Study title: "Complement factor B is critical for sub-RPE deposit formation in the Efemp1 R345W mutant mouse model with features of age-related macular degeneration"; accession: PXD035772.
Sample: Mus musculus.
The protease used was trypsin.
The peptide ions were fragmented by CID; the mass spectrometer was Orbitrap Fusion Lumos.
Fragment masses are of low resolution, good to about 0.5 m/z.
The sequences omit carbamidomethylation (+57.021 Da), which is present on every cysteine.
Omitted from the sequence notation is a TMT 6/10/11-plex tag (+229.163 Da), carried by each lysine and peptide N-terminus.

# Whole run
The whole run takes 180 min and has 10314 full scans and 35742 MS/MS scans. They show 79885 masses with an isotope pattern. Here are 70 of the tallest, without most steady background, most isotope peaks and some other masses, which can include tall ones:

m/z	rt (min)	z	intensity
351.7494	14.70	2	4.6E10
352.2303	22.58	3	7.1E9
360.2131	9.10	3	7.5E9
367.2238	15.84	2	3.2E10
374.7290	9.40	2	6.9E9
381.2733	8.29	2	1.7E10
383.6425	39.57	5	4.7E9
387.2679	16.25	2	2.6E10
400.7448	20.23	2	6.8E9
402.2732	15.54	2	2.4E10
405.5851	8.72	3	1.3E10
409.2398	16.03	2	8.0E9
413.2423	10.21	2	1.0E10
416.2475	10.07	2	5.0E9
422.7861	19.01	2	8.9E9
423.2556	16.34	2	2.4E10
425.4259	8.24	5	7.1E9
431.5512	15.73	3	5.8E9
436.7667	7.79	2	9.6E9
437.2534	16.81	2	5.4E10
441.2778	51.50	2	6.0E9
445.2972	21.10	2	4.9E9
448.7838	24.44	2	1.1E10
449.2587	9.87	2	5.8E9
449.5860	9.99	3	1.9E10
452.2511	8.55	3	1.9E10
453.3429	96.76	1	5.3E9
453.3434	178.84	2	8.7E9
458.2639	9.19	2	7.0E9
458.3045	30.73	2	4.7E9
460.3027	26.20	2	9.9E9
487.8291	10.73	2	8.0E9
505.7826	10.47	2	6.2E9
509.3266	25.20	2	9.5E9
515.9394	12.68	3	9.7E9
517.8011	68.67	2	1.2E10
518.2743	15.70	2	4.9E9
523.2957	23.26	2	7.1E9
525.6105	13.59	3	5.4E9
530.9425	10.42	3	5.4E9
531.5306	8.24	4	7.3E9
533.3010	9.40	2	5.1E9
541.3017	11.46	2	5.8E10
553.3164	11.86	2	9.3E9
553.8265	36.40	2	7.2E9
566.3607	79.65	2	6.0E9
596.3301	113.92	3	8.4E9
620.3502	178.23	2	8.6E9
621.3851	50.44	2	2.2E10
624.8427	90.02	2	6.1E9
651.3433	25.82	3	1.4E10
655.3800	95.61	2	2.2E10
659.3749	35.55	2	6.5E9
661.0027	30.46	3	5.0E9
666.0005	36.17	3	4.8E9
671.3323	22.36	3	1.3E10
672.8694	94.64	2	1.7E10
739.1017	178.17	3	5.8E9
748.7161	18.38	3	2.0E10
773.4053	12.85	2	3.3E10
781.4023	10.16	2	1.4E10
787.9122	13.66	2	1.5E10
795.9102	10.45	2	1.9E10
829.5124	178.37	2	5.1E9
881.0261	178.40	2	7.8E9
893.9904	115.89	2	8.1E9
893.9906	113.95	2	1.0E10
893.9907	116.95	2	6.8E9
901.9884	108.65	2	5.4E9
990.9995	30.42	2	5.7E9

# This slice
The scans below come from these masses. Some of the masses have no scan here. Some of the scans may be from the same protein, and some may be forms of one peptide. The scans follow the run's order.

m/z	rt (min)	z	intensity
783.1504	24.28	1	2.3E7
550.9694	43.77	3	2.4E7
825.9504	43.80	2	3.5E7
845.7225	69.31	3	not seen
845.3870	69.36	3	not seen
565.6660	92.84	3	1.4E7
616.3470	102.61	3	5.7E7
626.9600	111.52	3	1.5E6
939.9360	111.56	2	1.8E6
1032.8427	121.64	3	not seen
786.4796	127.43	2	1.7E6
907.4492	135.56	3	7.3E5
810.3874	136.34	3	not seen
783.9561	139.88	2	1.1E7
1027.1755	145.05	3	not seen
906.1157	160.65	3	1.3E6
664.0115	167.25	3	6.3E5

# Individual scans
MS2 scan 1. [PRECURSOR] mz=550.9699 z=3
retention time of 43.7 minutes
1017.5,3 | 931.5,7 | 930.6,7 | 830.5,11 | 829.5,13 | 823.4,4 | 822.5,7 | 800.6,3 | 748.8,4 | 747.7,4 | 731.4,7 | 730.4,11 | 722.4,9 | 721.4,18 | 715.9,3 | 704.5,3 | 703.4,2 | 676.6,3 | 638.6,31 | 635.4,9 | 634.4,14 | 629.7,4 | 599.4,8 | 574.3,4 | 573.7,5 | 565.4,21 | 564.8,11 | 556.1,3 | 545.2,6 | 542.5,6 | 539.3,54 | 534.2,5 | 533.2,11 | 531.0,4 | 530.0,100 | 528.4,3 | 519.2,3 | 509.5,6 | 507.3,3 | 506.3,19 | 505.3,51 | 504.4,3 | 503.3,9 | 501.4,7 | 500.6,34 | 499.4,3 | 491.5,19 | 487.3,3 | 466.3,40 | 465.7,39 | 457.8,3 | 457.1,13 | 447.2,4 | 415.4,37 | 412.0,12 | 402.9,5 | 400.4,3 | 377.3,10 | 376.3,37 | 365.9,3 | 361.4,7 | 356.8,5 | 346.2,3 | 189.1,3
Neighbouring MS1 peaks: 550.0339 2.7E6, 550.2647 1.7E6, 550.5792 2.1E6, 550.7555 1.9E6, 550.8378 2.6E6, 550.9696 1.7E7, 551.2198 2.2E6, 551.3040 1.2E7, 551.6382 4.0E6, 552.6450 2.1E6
Peaks accounted for: 376.3 is y1 | 505.3 is y2 | 634.4 is y3 | 721.4 is y4 | 822.5 is y5 | 412.0 is y5^2 | 730.4 is b5 | 829.5 is b6 | 415.4 is b6^2 | 930.6 is b7 | 465.7 is b7^2 | 1017.5 is b8 | 509.5 is b8^2 | 638.6 is b10^2 | 703.4 is y4-H2O | 500.6 is b8-H2O^2 | 564.8 is b9-H2O^2 | 377.3 is y1+i | 506.3 is y2+i | 722.4 is y4+i | 823.4 is y5+i
Proposed peptide: STPSQVTSEEK (high)

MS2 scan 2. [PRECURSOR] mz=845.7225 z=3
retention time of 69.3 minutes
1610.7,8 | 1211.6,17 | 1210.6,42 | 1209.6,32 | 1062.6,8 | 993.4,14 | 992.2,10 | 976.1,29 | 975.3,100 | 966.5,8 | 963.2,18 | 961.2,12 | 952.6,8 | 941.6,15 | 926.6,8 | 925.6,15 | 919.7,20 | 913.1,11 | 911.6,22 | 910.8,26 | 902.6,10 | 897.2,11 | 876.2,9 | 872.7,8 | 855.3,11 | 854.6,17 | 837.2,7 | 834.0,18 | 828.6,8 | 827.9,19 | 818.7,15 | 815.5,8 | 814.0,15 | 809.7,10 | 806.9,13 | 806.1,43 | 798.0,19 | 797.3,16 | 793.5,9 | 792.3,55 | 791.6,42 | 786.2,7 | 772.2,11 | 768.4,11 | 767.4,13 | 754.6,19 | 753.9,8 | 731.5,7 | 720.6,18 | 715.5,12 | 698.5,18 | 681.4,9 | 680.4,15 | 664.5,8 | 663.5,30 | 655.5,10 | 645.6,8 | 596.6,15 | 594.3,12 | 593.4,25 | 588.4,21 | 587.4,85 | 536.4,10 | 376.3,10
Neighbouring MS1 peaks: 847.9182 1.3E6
Peaks accounted for: 376.3 is y1 | 536.4 is y2 | 593.4 is y3 | 680.4 is y4 | 767.4 is y5 | 854.6 is y6 | 941.6 is y7 | 663.5 is y11^2 | 872.7 is y15^2 | 791.6 is b5 | 975.3 is b7 | 1062.6 is b8 | 1209.6 is b9 | 753.9 is b12^2 | 797.3 is b13^2 | 594.3 is y3+i | 976.1 is b7+i
Proposed peptide: GSQCEPSSFPEASSSSSGCK with an M+1 precursor (high)

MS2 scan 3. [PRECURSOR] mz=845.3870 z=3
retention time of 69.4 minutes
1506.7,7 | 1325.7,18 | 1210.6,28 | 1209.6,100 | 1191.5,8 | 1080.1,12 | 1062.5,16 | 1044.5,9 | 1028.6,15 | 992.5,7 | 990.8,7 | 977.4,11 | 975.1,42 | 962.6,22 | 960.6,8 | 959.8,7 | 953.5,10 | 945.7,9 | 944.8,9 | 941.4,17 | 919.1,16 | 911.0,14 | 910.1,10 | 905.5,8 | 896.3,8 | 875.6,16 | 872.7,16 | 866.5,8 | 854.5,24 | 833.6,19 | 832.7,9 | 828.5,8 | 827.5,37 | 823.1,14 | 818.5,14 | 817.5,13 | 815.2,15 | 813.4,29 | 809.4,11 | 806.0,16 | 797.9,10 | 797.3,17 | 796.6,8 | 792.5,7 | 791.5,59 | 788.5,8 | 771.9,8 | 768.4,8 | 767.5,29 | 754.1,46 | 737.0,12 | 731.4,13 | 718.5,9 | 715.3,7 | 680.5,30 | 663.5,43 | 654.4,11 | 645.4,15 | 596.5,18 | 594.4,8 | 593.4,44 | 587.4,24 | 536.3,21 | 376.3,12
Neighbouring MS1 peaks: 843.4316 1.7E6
Peaks accounted for: 376.3 is y1 | 536.3 is y2 | 593.4 is y3 | 680.5 is y4 | 767.5 is y5 | 854.5 is y6 | 941.4 is y7 | 1028.6 is y8 | 1325.7 is y11 | 663.5 is y11^2 | 737.0 is y12^2 | 872.7 is y15^2 | 791.5 is b5 | 1062.5 is b8 | 1209.6 is b9 | 718.5 is b11^2 | 1506.7 is b12 | 754.1 is b12^2 | 797.3 is b13^2 | 1080.1 is b19^2 | 1044.5 is b8-H2O | 1191.5 is b9-H2O | 788.5 is b13-H2O^2 | 875.6 is b15-H2O^2 | 919.1 is b16-H2O^2 | 962.6 is b17-H2O^2 | 990.8 is b18-H2O^2 | 594.4 is y3+i | 768.4 is y5+i | 792.5 is b5+i | 1210.6 is b9+i
Proposed peptide: GSQCEPSSFPEASSSSSGCK (high)

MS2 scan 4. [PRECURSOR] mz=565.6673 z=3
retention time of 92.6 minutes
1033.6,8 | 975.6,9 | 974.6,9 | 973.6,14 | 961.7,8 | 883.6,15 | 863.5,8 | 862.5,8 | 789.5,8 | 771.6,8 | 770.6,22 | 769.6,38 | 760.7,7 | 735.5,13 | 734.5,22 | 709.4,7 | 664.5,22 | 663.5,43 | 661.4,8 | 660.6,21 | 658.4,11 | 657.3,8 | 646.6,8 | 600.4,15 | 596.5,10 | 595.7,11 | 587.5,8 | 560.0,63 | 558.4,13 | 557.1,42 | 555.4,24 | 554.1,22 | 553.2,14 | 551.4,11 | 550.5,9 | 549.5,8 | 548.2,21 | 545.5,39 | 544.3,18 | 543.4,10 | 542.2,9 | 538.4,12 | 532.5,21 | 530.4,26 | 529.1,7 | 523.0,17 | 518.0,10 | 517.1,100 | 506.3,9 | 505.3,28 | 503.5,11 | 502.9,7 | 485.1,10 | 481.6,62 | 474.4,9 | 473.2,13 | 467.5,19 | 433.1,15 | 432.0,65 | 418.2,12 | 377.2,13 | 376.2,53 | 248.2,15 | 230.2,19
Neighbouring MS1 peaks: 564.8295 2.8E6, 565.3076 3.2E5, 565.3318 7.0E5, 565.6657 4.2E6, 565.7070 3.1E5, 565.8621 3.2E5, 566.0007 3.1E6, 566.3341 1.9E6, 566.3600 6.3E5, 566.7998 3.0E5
Peaks accounted for: 376.2 is y1 | 505.3 is y2 | 663.5 is y4 | 734.5 is y5 | 1033.6 is y8 | 549.5 is b2 | 862.5 is b5 | 432.0 is b5^2 | 961.7 is b6 | 481.6 is b6^2 | 517.1 is b7^2 | 660.6 is b10^2 | 544.3 is y3-H2O | 560.0 is precursor-H2O^3 | 377.2 is y1+i | 506.3 is y2+i | 664.5 is y4+i | 735.5 is y5+i
Proposed peptide: RYLAEVATGEK (fairly high)

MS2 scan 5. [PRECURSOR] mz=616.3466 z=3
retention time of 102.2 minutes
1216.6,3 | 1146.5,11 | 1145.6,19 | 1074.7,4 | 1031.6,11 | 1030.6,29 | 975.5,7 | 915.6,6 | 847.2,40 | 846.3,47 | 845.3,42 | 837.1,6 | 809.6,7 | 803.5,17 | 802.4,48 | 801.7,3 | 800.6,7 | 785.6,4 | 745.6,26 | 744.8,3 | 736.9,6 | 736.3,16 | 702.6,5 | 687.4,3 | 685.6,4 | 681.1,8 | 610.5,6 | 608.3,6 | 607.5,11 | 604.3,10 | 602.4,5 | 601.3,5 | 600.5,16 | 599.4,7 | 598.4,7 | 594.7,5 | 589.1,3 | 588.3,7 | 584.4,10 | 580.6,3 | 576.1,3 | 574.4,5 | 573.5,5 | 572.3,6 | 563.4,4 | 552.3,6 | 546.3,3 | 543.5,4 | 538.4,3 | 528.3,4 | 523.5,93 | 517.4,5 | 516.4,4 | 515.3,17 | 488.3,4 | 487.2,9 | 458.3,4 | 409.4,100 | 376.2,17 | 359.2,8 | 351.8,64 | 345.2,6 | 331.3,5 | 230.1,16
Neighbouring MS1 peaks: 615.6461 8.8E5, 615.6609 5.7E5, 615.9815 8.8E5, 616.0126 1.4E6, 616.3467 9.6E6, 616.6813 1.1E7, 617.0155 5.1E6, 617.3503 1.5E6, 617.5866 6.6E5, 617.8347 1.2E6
Peaks accounted for: 376.2 is y1 | 702.6 is y4 | 351.8 is y4^2 | 409.4 is y5^2 | 523.5 is y7^2 | 681.1 is y10^2 | 359.2 is b1 | 487.2 is b2 | 687.4 is b4 | 802.4 is b5 | 915.6 is b6 | 1030.6 is b7 | 1145.6 is b8 | 1216.6 is b9 | 515.3 is y2-NH3 | 331.3 is a1 | 600.5 is b3 or b9-NH3^2 | 516.4 is y2-NH3+i | 803.5 is b5+i | 1031.6 is b7+i | 1146.5 is b8+i
Proposed peptide: EQISDIDDAVRK (high)

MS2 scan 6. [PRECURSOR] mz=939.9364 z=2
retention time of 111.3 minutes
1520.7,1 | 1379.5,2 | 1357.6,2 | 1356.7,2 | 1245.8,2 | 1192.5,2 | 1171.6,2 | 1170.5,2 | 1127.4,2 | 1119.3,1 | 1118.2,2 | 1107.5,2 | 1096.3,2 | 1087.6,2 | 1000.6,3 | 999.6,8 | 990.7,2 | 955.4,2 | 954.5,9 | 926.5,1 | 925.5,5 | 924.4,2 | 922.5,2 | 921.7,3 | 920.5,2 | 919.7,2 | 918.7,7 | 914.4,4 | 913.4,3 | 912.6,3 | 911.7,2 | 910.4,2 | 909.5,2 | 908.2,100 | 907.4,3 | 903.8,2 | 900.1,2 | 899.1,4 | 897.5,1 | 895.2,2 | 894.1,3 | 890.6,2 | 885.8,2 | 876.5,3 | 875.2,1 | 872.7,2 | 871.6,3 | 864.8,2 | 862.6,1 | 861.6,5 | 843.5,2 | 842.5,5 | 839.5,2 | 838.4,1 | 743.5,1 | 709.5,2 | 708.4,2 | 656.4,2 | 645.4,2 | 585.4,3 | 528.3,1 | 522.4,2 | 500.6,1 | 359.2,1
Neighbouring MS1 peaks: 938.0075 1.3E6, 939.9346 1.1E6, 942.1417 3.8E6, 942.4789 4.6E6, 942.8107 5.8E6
Peaks accounted for: 925.5 is y6 | 708.4 is b3 | 839.5 is b4 | 954.5 is b5 | 1170.5 is b7 | 1356.7 is b9 | 907.4 is y6-H2O | 926.5 is y6+i | 955.4 is b5+i
Proposed peptide: EYWMDSEGEM(+15.99)K (high)

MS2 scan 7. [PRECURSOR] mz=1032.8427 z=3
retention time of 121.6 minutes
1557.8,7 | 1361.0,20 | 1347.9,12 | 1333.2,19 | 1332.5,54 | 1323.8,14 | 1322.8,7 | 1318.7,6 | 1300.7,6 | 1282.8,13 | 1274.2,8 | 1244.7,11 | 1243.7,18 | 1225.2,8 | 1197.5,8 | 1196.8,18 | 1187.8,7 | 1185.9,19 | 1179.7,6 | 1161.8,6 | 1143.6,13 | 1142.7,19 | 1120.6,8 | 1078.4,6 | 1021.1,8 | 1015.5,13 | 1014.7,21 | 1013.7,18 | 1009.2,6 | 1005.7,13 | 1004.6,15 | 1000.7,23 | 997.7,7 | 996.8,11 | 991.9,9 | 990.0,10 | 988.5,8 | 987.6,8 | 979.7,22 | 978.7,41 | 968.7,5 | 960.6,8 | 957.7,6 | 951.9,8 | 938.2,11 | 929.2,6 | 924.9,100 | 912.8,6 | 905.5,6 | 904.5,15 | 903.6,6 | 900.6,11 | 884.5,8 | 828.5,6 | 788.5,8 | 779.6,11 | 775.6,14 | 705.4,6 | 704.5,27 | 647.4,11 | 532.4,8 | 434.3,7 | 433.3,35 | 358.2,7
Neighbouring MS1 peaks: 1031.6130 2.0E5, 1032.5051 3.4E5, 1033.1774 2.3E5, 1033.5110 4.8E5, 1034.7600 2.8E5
Peaks accounted for: 433.3 is y2 | 532.4 is y3 | 647.4 is y4 | 704.5 is y5 | 775.6 is y6 | 904.5 is y7 | 1120.6 is y9 | 1322.8 is y11 | 358.2 is b1 | 900.6 is b6 | 1013.7 is b7 | 1142.7 is b8 | 1243.7 is b9 | 1300.7 is b10 | 1557.8 is b12 | 779.6 is b12^2 | 938.2 is b15^2 | 1196.8 is b20^2 | 1225.2 is b21^2 | 1282.8 is b22^2 | 1332.5 is b23^2 | 968.7 is y17-H2O^2 | 929.2 is b15-H2O^2 | 1187.8 is b20-H2O^2 | 1361.0 is b24^2 or y24-H2O^2 | 434.3 is y2+i | 705.4 is y5+i | 905.5 is y7+i | 1143.6 is b8+i | 1244.7 is b9+i
Proposed peptide: QPANM(+15.99)ILETGQESETTSEEAGDVGK with an M+1 precursor (medium); QP(+15.99)ANMILETGQESETTSEEAGDVGK with an M+1 precursor (very low)
The peaks do not settle the modification site.

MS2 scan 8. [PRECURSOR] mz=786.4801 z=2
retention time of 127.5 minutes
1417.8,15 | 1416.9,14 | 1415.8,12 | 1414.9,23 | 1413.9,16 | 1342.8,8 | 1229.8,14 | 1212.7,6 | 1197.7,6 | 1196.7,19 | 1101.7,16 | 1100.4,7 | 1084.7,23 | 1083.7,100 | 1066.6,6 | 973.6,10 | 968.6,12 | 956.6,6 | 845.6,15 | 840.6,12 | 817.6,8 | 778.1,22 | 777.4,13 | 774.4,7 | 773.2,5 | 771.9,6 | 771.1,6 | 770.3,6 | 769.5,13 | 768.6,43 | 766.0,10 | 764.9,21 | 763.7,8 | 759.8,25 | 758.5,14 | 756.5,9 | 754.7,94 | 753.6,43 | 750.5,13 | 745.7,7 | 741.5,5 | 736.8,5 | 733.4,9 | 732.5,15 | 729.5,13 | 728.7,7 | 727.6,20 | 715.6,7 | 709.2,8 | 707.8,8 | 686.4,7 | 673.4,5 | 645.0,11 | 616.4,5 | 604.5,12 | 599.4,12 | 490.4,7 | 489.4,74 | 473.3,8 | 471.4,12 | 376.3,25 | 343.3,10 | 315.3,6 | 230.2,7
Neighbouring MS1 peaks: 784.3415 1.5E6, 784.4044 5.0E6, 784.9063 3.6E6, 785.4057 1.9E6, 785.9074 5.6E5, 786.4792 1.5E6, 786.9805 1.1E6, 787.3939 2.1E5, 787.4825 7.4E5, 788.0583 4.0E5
Peaks accounted for: 376.3 is y1 | 489.4 is y2 | 604.5 is y3 | 732.5 is y4 | 845.6 is y5 | 973.6 is y6 | 1101.7 is y7 | 1229.8 is y8 | 343.3 is b1 | 471.4 is b2 | 599.4 is b3 | 727.6 is b4 | 840.6 is b5 | 968.6 is b6 | 1083.7 is b7 | 1196.7 is b8 | 715.6 is y4-NH3 | 956.6 is y6-NH3 | 1212.7 is y8-NH3 | 1066.6 is b7-NH3 | 315.3 is a1 | 777.4 is precursor-H2O^2 | 490.4 is y2+i | 728.7 is b4+i | 733.4 is y4+i | 1197.7 is b8+i
Proposed peptide: LQQQLQDIK (high)

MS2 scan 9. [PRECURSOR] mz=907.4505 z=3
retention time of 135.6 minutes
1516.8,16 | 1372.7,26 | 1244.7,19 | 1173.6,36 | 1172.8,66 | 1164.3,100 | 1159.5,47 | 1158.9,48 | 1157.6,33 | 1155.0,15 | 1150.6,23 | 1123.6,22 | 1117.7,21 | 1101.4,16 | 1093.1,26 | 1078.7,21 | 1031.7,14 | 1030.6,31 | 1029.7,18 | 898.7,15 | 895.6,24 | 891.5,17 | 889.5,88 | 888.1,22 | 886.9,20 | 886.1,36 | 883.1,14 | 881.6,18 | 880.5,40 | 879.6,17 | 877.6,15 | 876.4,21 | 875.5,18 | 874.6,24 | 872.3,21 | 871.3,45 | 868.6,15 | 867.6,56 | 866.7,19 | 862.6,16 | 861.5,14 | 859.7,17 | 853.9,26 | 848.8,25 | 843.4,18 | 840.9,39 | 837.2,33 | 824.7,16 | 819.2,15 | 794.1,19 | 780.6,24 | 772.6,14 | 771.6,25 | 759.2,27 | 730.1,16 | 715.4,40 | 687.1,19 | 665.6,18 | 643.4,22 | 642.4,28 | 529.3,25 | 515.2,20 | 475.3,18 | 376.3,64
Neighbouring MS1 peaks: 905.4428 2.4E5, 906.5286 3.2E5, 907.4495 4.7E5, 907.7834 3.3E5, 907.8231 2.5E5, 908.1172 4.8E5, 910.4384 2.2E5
Peaks accounted for: 376.3 is y1 | 475.3 is y2 | 665.6 is y3 | 780.6 is y4 | 867.6 is y5 | 1030.6 is y6 | 1117.7 is y7 | 529.3 is b3 | 642.4 is b4 | 771.6 is b5 | 1029.7 is b7 | 1157.6 is b8 | 1244.7 is b9 | 1372.7 is b10 | 687.1 is b10^2 | 715.4 is b11^2 | 1516.8 is b12 | 759.2 is b12^2 | 1123.6 is b18^2 | 1172.8 is b19^2 | 730.1 is y11-H2O^2 | 837.2 is b14-H2O^2 | 1164.3 is b19-H2O^2 | 772.6 is b5+i | 868.6 is y5+i | 1031.7 is y6+i
Proposed peptide: VAELEEEQSQGSSSYSDW(+3.99)VK (fairly high)

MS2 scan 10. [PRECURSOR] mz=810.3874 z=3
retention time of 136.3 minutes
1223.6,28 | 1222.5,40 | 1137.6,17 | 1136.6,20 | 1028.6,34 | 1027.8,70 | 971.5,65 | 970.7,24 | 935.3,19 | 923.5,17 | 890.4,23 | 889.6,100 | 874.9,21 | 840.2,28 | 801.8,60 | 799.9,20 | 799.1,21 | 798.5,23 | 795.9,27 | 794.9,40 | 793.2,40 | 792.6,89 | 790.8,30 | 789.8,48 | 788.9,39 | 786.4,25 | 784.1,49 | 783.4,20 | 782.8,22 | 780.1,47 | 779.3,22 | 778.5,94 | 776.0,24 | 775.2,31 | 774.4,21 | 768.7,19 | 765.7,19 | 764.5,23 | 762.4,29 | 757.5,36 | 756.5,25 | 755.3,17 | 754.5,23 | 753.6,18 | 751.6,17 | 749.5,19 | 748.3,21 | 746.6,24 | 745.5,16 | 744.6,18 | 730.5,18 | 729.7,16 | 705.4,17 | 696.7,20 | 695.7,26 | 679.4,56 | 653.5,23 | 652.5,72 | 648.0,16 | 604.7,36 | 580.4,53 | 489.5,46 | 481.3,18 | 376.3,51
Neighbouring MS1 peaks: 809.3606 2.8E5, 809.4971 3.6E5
Peaks accounted for: 376.3 is y1 | 489.5 is y2 | 652.5 is y3 | 751.6 is y4 | 604.7 is y8^2 | 705.4 is y10^2 | 744.6 is b4 | 1222.5 is b8 | 782.8 is b11^2 | 840.2 is b12^2 | 889.6 is b13^2 | 1027.8 is b15^2 | 653.5 is y3+i | 1223.6 is b8+i
Proposed peptide: SYTYM(+15.99)ESDPEDDVYLK (fairly high)

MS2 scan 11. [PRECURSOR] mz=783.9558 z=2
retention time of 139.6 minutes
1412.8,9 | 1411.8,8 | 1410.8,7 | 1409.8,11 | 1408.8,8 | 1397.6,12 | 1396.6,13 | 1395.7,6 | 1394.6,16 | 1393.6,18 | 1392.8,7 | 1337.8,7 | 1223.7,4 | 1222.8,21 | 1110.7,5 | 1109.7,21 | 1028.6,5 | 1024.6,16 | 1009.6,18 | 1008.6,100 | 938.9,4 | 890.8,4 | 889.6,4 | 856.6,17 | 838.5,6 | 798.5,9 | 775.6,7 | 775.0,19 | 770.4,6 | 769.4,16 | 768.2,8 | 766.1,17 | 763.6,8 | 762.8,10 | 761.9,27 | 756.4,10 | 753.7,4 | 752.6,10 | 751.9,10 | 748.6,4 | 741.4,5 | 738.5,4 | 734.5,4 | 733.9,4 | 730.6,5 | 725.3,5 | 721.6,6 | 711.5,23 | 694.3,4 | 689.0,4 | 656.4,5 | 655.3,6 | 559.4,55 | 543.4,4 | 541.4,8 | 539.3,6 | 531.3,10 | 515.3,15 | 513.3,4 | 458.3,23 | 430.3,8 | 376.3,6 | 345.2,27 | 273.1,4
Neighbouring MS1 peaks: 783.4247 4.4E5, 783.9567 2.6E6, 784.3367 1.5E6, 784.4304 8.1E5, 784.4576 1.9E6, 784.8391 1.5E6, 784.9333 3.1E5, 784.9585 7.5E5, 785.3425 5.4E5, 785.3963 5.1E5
Peaks accounted for: 543.4 is y5 | 711.5 is y7 | 798.5 is y8 | 1008.6 is y10 | 1109.7 is y11 | 1222.8 is y12 | 345.2 is b1 | 458.3 is b2 | 559.4 is b3 | 656.4 is b4 | 856.6 is b6 | 1024.6 is b8 | 1392.8 is b12 | 541.4 is b3-H2O | 838.5 is b6-H2O | 430.3 is a2 | 531.3 is a3 | 741.4 is a5 | 775.0 is precursor-H2O^2 | 1009.6 is y10+i | 1110.7 is y11+i | 1223.7 is y12+i
Proposed peptide: DLTPLSPAPLASR (high)

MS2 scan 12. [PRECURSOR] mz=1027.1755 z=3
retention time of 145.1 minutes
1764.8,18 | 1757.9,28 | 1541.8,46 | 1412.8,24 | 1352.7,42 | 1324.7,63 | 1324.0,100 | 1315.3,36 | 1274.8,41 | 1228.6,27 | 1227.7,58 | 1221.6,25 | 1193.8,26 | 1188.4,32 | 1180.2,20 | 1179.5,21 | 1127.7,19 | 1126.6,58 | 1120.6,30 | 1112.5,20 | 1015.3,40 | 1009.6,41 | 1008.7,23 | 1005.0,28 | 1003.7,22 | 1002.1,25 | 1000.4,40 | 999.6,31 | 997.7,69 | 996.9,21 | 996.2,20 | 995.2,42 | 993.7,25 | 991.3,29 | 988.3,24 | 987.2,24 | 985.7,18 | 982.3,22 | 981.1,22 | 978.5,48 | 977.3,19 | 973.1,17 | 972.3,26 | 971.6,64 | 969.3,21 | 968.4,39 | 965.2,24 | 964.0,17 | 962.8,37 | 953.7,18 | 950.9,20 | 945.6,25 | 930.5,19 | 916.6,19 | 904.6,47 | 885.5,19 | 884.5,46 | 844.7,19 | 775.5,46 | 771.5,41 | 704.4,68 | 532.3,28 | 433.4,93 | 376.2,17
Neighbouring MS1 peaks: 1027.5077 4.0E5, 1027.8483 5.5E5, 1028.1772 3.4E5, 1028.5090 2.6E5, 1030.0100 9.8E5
Peaks accounted for: 376.2 is y1 | 433.4 is y2 | 532.3 is y3 | 704.4 is y5 | 775.5 is y6 | 904.6 is y7 | 1120.6 is y9 | 1221.6 is y10 | 977.3 is y17^2 | 884.5 is b6 | 997.7 is b7 | 1126.6 is b8 | 1227.7 is b9 | 1412.8 is b11 | 1541.8 is b12 | 1757.9 is b14 | 1188.4 is b20^2 | 1274.8 is b22^2 | 1324.0 is b23^2 | 1352.7 is b24^2 | 971.6 is b16-H2O^2 | 1015.3 is b17-H2O^2 | 1179.5 is b20-H2O^2 | 1315.3 is b23-H2O^2 | 771.5 is b5 or b12^2 | 885.5 is b6+i | 1127.7 is b8+i | 1228.6 is b9+i
Proposed peptide: QPANMILETGQESETTSEEAGDVGK (high)

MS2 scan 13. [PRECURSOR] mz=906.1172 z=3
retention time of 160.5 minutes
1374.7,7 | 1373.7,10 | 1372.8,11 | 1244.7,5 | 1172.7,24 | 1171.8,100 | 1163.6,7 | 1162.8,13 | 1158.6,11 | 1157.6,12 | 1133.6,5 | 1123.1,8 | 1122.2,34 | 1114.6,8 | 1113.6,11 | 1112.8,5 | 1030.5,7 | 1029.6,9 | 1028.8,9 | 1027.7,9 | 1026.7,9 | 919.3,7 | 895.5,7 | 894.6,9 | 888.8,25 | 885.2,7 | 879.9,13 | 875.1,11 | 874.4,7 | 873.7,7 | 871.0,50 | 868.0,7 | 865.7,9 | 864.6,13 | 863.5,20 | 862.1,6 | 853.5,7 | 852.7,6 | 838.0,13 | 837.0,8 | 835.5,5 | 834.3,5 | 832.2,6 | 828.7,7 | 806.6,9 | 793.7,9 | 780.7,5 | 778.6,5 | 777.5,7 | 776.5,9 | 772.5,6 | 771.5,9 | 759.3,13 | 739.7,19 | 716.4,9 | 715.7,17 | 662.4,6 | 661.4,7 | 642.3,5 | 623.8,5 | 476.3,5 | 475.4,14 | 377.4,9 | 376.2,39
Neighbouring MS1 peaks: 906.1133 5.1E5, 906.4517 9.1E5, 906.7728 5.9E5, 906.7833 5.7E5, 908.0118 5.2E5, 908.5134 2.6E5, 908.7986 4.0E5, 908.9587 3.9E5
Against scan 9, the neutral mass is about 4.00 Da lighter. Recurring here: scan 9's b4, b8, b9, b10, b11^2, y1 and y2. Moved by the same mass: scan 9's y3 to 661.4, y4 to 776.5, y5 to 863.5, y6 to 1026.7, y7 to 1113.6.
Peaks accounted for: 376.2 is y1 | 475.4 is y2 | 661.4 is y3 | 776.5 is y4 | 863.5 is y5 | 1026.7 is y6 | 1113.6 is y7 | 642.3 is b4 | 1157.6 is b8 | 1244.7 is b9 | 1372.8 is b10 | 715.7 is b11^2 | 1028.8 is b17^2 | 793.7 is b13-H2O^2 | 837.0 is b14-H2O^2 | 771.5 is b5 or y12-H2O^2 | 377.4 is y1+i | 476.3 is y2+i | 864.6 is y5+i | 1114.6 is y7+i | 1158.6 is b8+i | 1373.7 is b10+i
Proposed peptide: VAELEEEQSQGSSSYSDWVK (high)

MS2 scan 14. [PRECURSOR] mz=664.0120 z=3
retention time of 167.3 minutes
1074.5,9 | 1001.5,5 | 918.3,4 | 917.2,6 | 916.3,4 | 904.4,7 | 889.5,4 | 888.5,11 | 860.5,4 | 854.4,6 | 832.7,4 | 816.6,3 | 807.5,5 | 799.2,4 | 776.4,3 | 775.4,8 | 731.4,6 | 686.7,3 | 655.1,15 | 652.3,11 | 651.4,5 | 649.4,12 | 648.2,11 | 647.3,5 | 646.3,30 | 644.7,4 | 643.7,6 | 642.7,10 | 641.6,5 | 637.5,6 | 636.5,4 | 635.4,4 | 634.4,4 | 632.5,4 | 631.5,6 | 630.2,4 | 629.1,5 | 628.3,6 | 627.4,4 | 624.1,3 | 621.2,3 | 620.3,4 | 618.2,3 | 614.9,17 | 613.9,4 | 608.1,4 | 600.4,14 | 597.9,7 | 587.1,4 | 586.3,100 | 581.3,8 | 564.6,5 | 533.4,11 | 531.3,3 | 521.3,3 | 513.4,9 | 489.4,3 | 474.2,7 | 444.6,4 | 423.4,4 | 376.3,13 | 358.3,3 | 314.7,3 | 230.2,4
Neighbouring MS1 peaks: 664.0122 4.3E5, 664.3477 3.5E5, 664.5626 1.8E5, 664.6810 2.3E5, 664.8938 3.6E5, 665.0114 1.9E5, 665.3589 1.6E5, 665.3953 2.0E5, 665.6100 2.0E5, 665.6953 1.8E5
Peaks accounted for: 376.3 is y1 | 513.4 is y2 | 600.4 is y3 | 731.4 is y4 | 860.5 is y5 | 816.6 is y12^2 | 646.3 is b4 | 775.4 is b5 | 888.5 is b6 | 1001.5 is b7 | 358.3 is y1-H2O | 628.3 is b4-H2O | 647.3 is b4+i | 776.4 is b5+i | 889.5 is b6+i
Proposed peptide: EEASEILEEMSHK (high)

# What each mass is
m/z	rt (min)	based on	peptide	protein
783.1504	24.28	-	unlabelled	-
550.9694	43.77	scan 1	STPSQVTSEEK	Map1a
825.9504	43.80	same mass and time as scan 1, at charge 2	STPSQVTSEEK	Map1a
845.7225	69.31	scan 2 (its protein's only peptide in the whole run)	GSQCEPSSFPEASSSSSGCK with an M+1 precursor	Xpc (rests on one peptide)
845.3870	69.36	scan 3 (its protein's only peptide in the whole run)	GSQCEPSSFPEASSSSSGCK	Xpc (rests on one peptide)
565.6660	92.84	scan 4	RYLAEVATGEK	Ywhag
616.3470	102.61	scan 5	EQISDIDDAVRK	Sub1
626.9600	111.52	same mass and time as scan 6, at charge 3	EYWMDSEGEM(+15.99)K	Sub1
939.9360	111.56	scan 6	EYWMDSEGEM(+15.99)K	Sub1
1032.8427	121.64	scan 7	QPANM(+15.99)ILETGQESETTSEEAGDVGK with an M+1 precursor (site uncertain)	Mia3
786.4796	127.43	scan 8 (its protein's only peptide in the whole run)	LQQQLQDIK	Mib1 (rests on one peptide)
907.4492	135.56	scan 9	VAELEEEQSQGSSSYSDW(+3.99)VK	Map1a
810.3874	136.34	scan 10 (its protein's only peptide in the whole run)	SYTYM(+15.99)ESDPEDDVYLK	Mrpl1 (rests on one peptide)
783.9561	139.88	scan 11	DLTPLSPAPLASR	Map1a
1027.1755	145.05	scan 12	QPANMILETGQESETTSEEAGDVGK	Mia3
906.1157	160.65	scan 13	VAELEEEQSQGSSSYSDWVK	Map1a
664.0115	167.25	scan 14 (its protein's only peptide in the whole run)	EEASEILEEMSHK	Gnpat (rests on one peptide)

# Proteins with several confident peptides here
- Scans 1, 9, 11 and 13: 3 peptides of Microtubule-associated protein 1A (Map1a, Q9QYR6). These scans cover residues 106-125, 2276-2288 and 2623-2633 of its 2776 residues.
- Scans 5 and 6: 2 peptides of Activated RNA polymerase II transcriptional coactivator p15 (Sub1, P11031). These scans cover residues 87-97 and 115-126 of its 127 residues.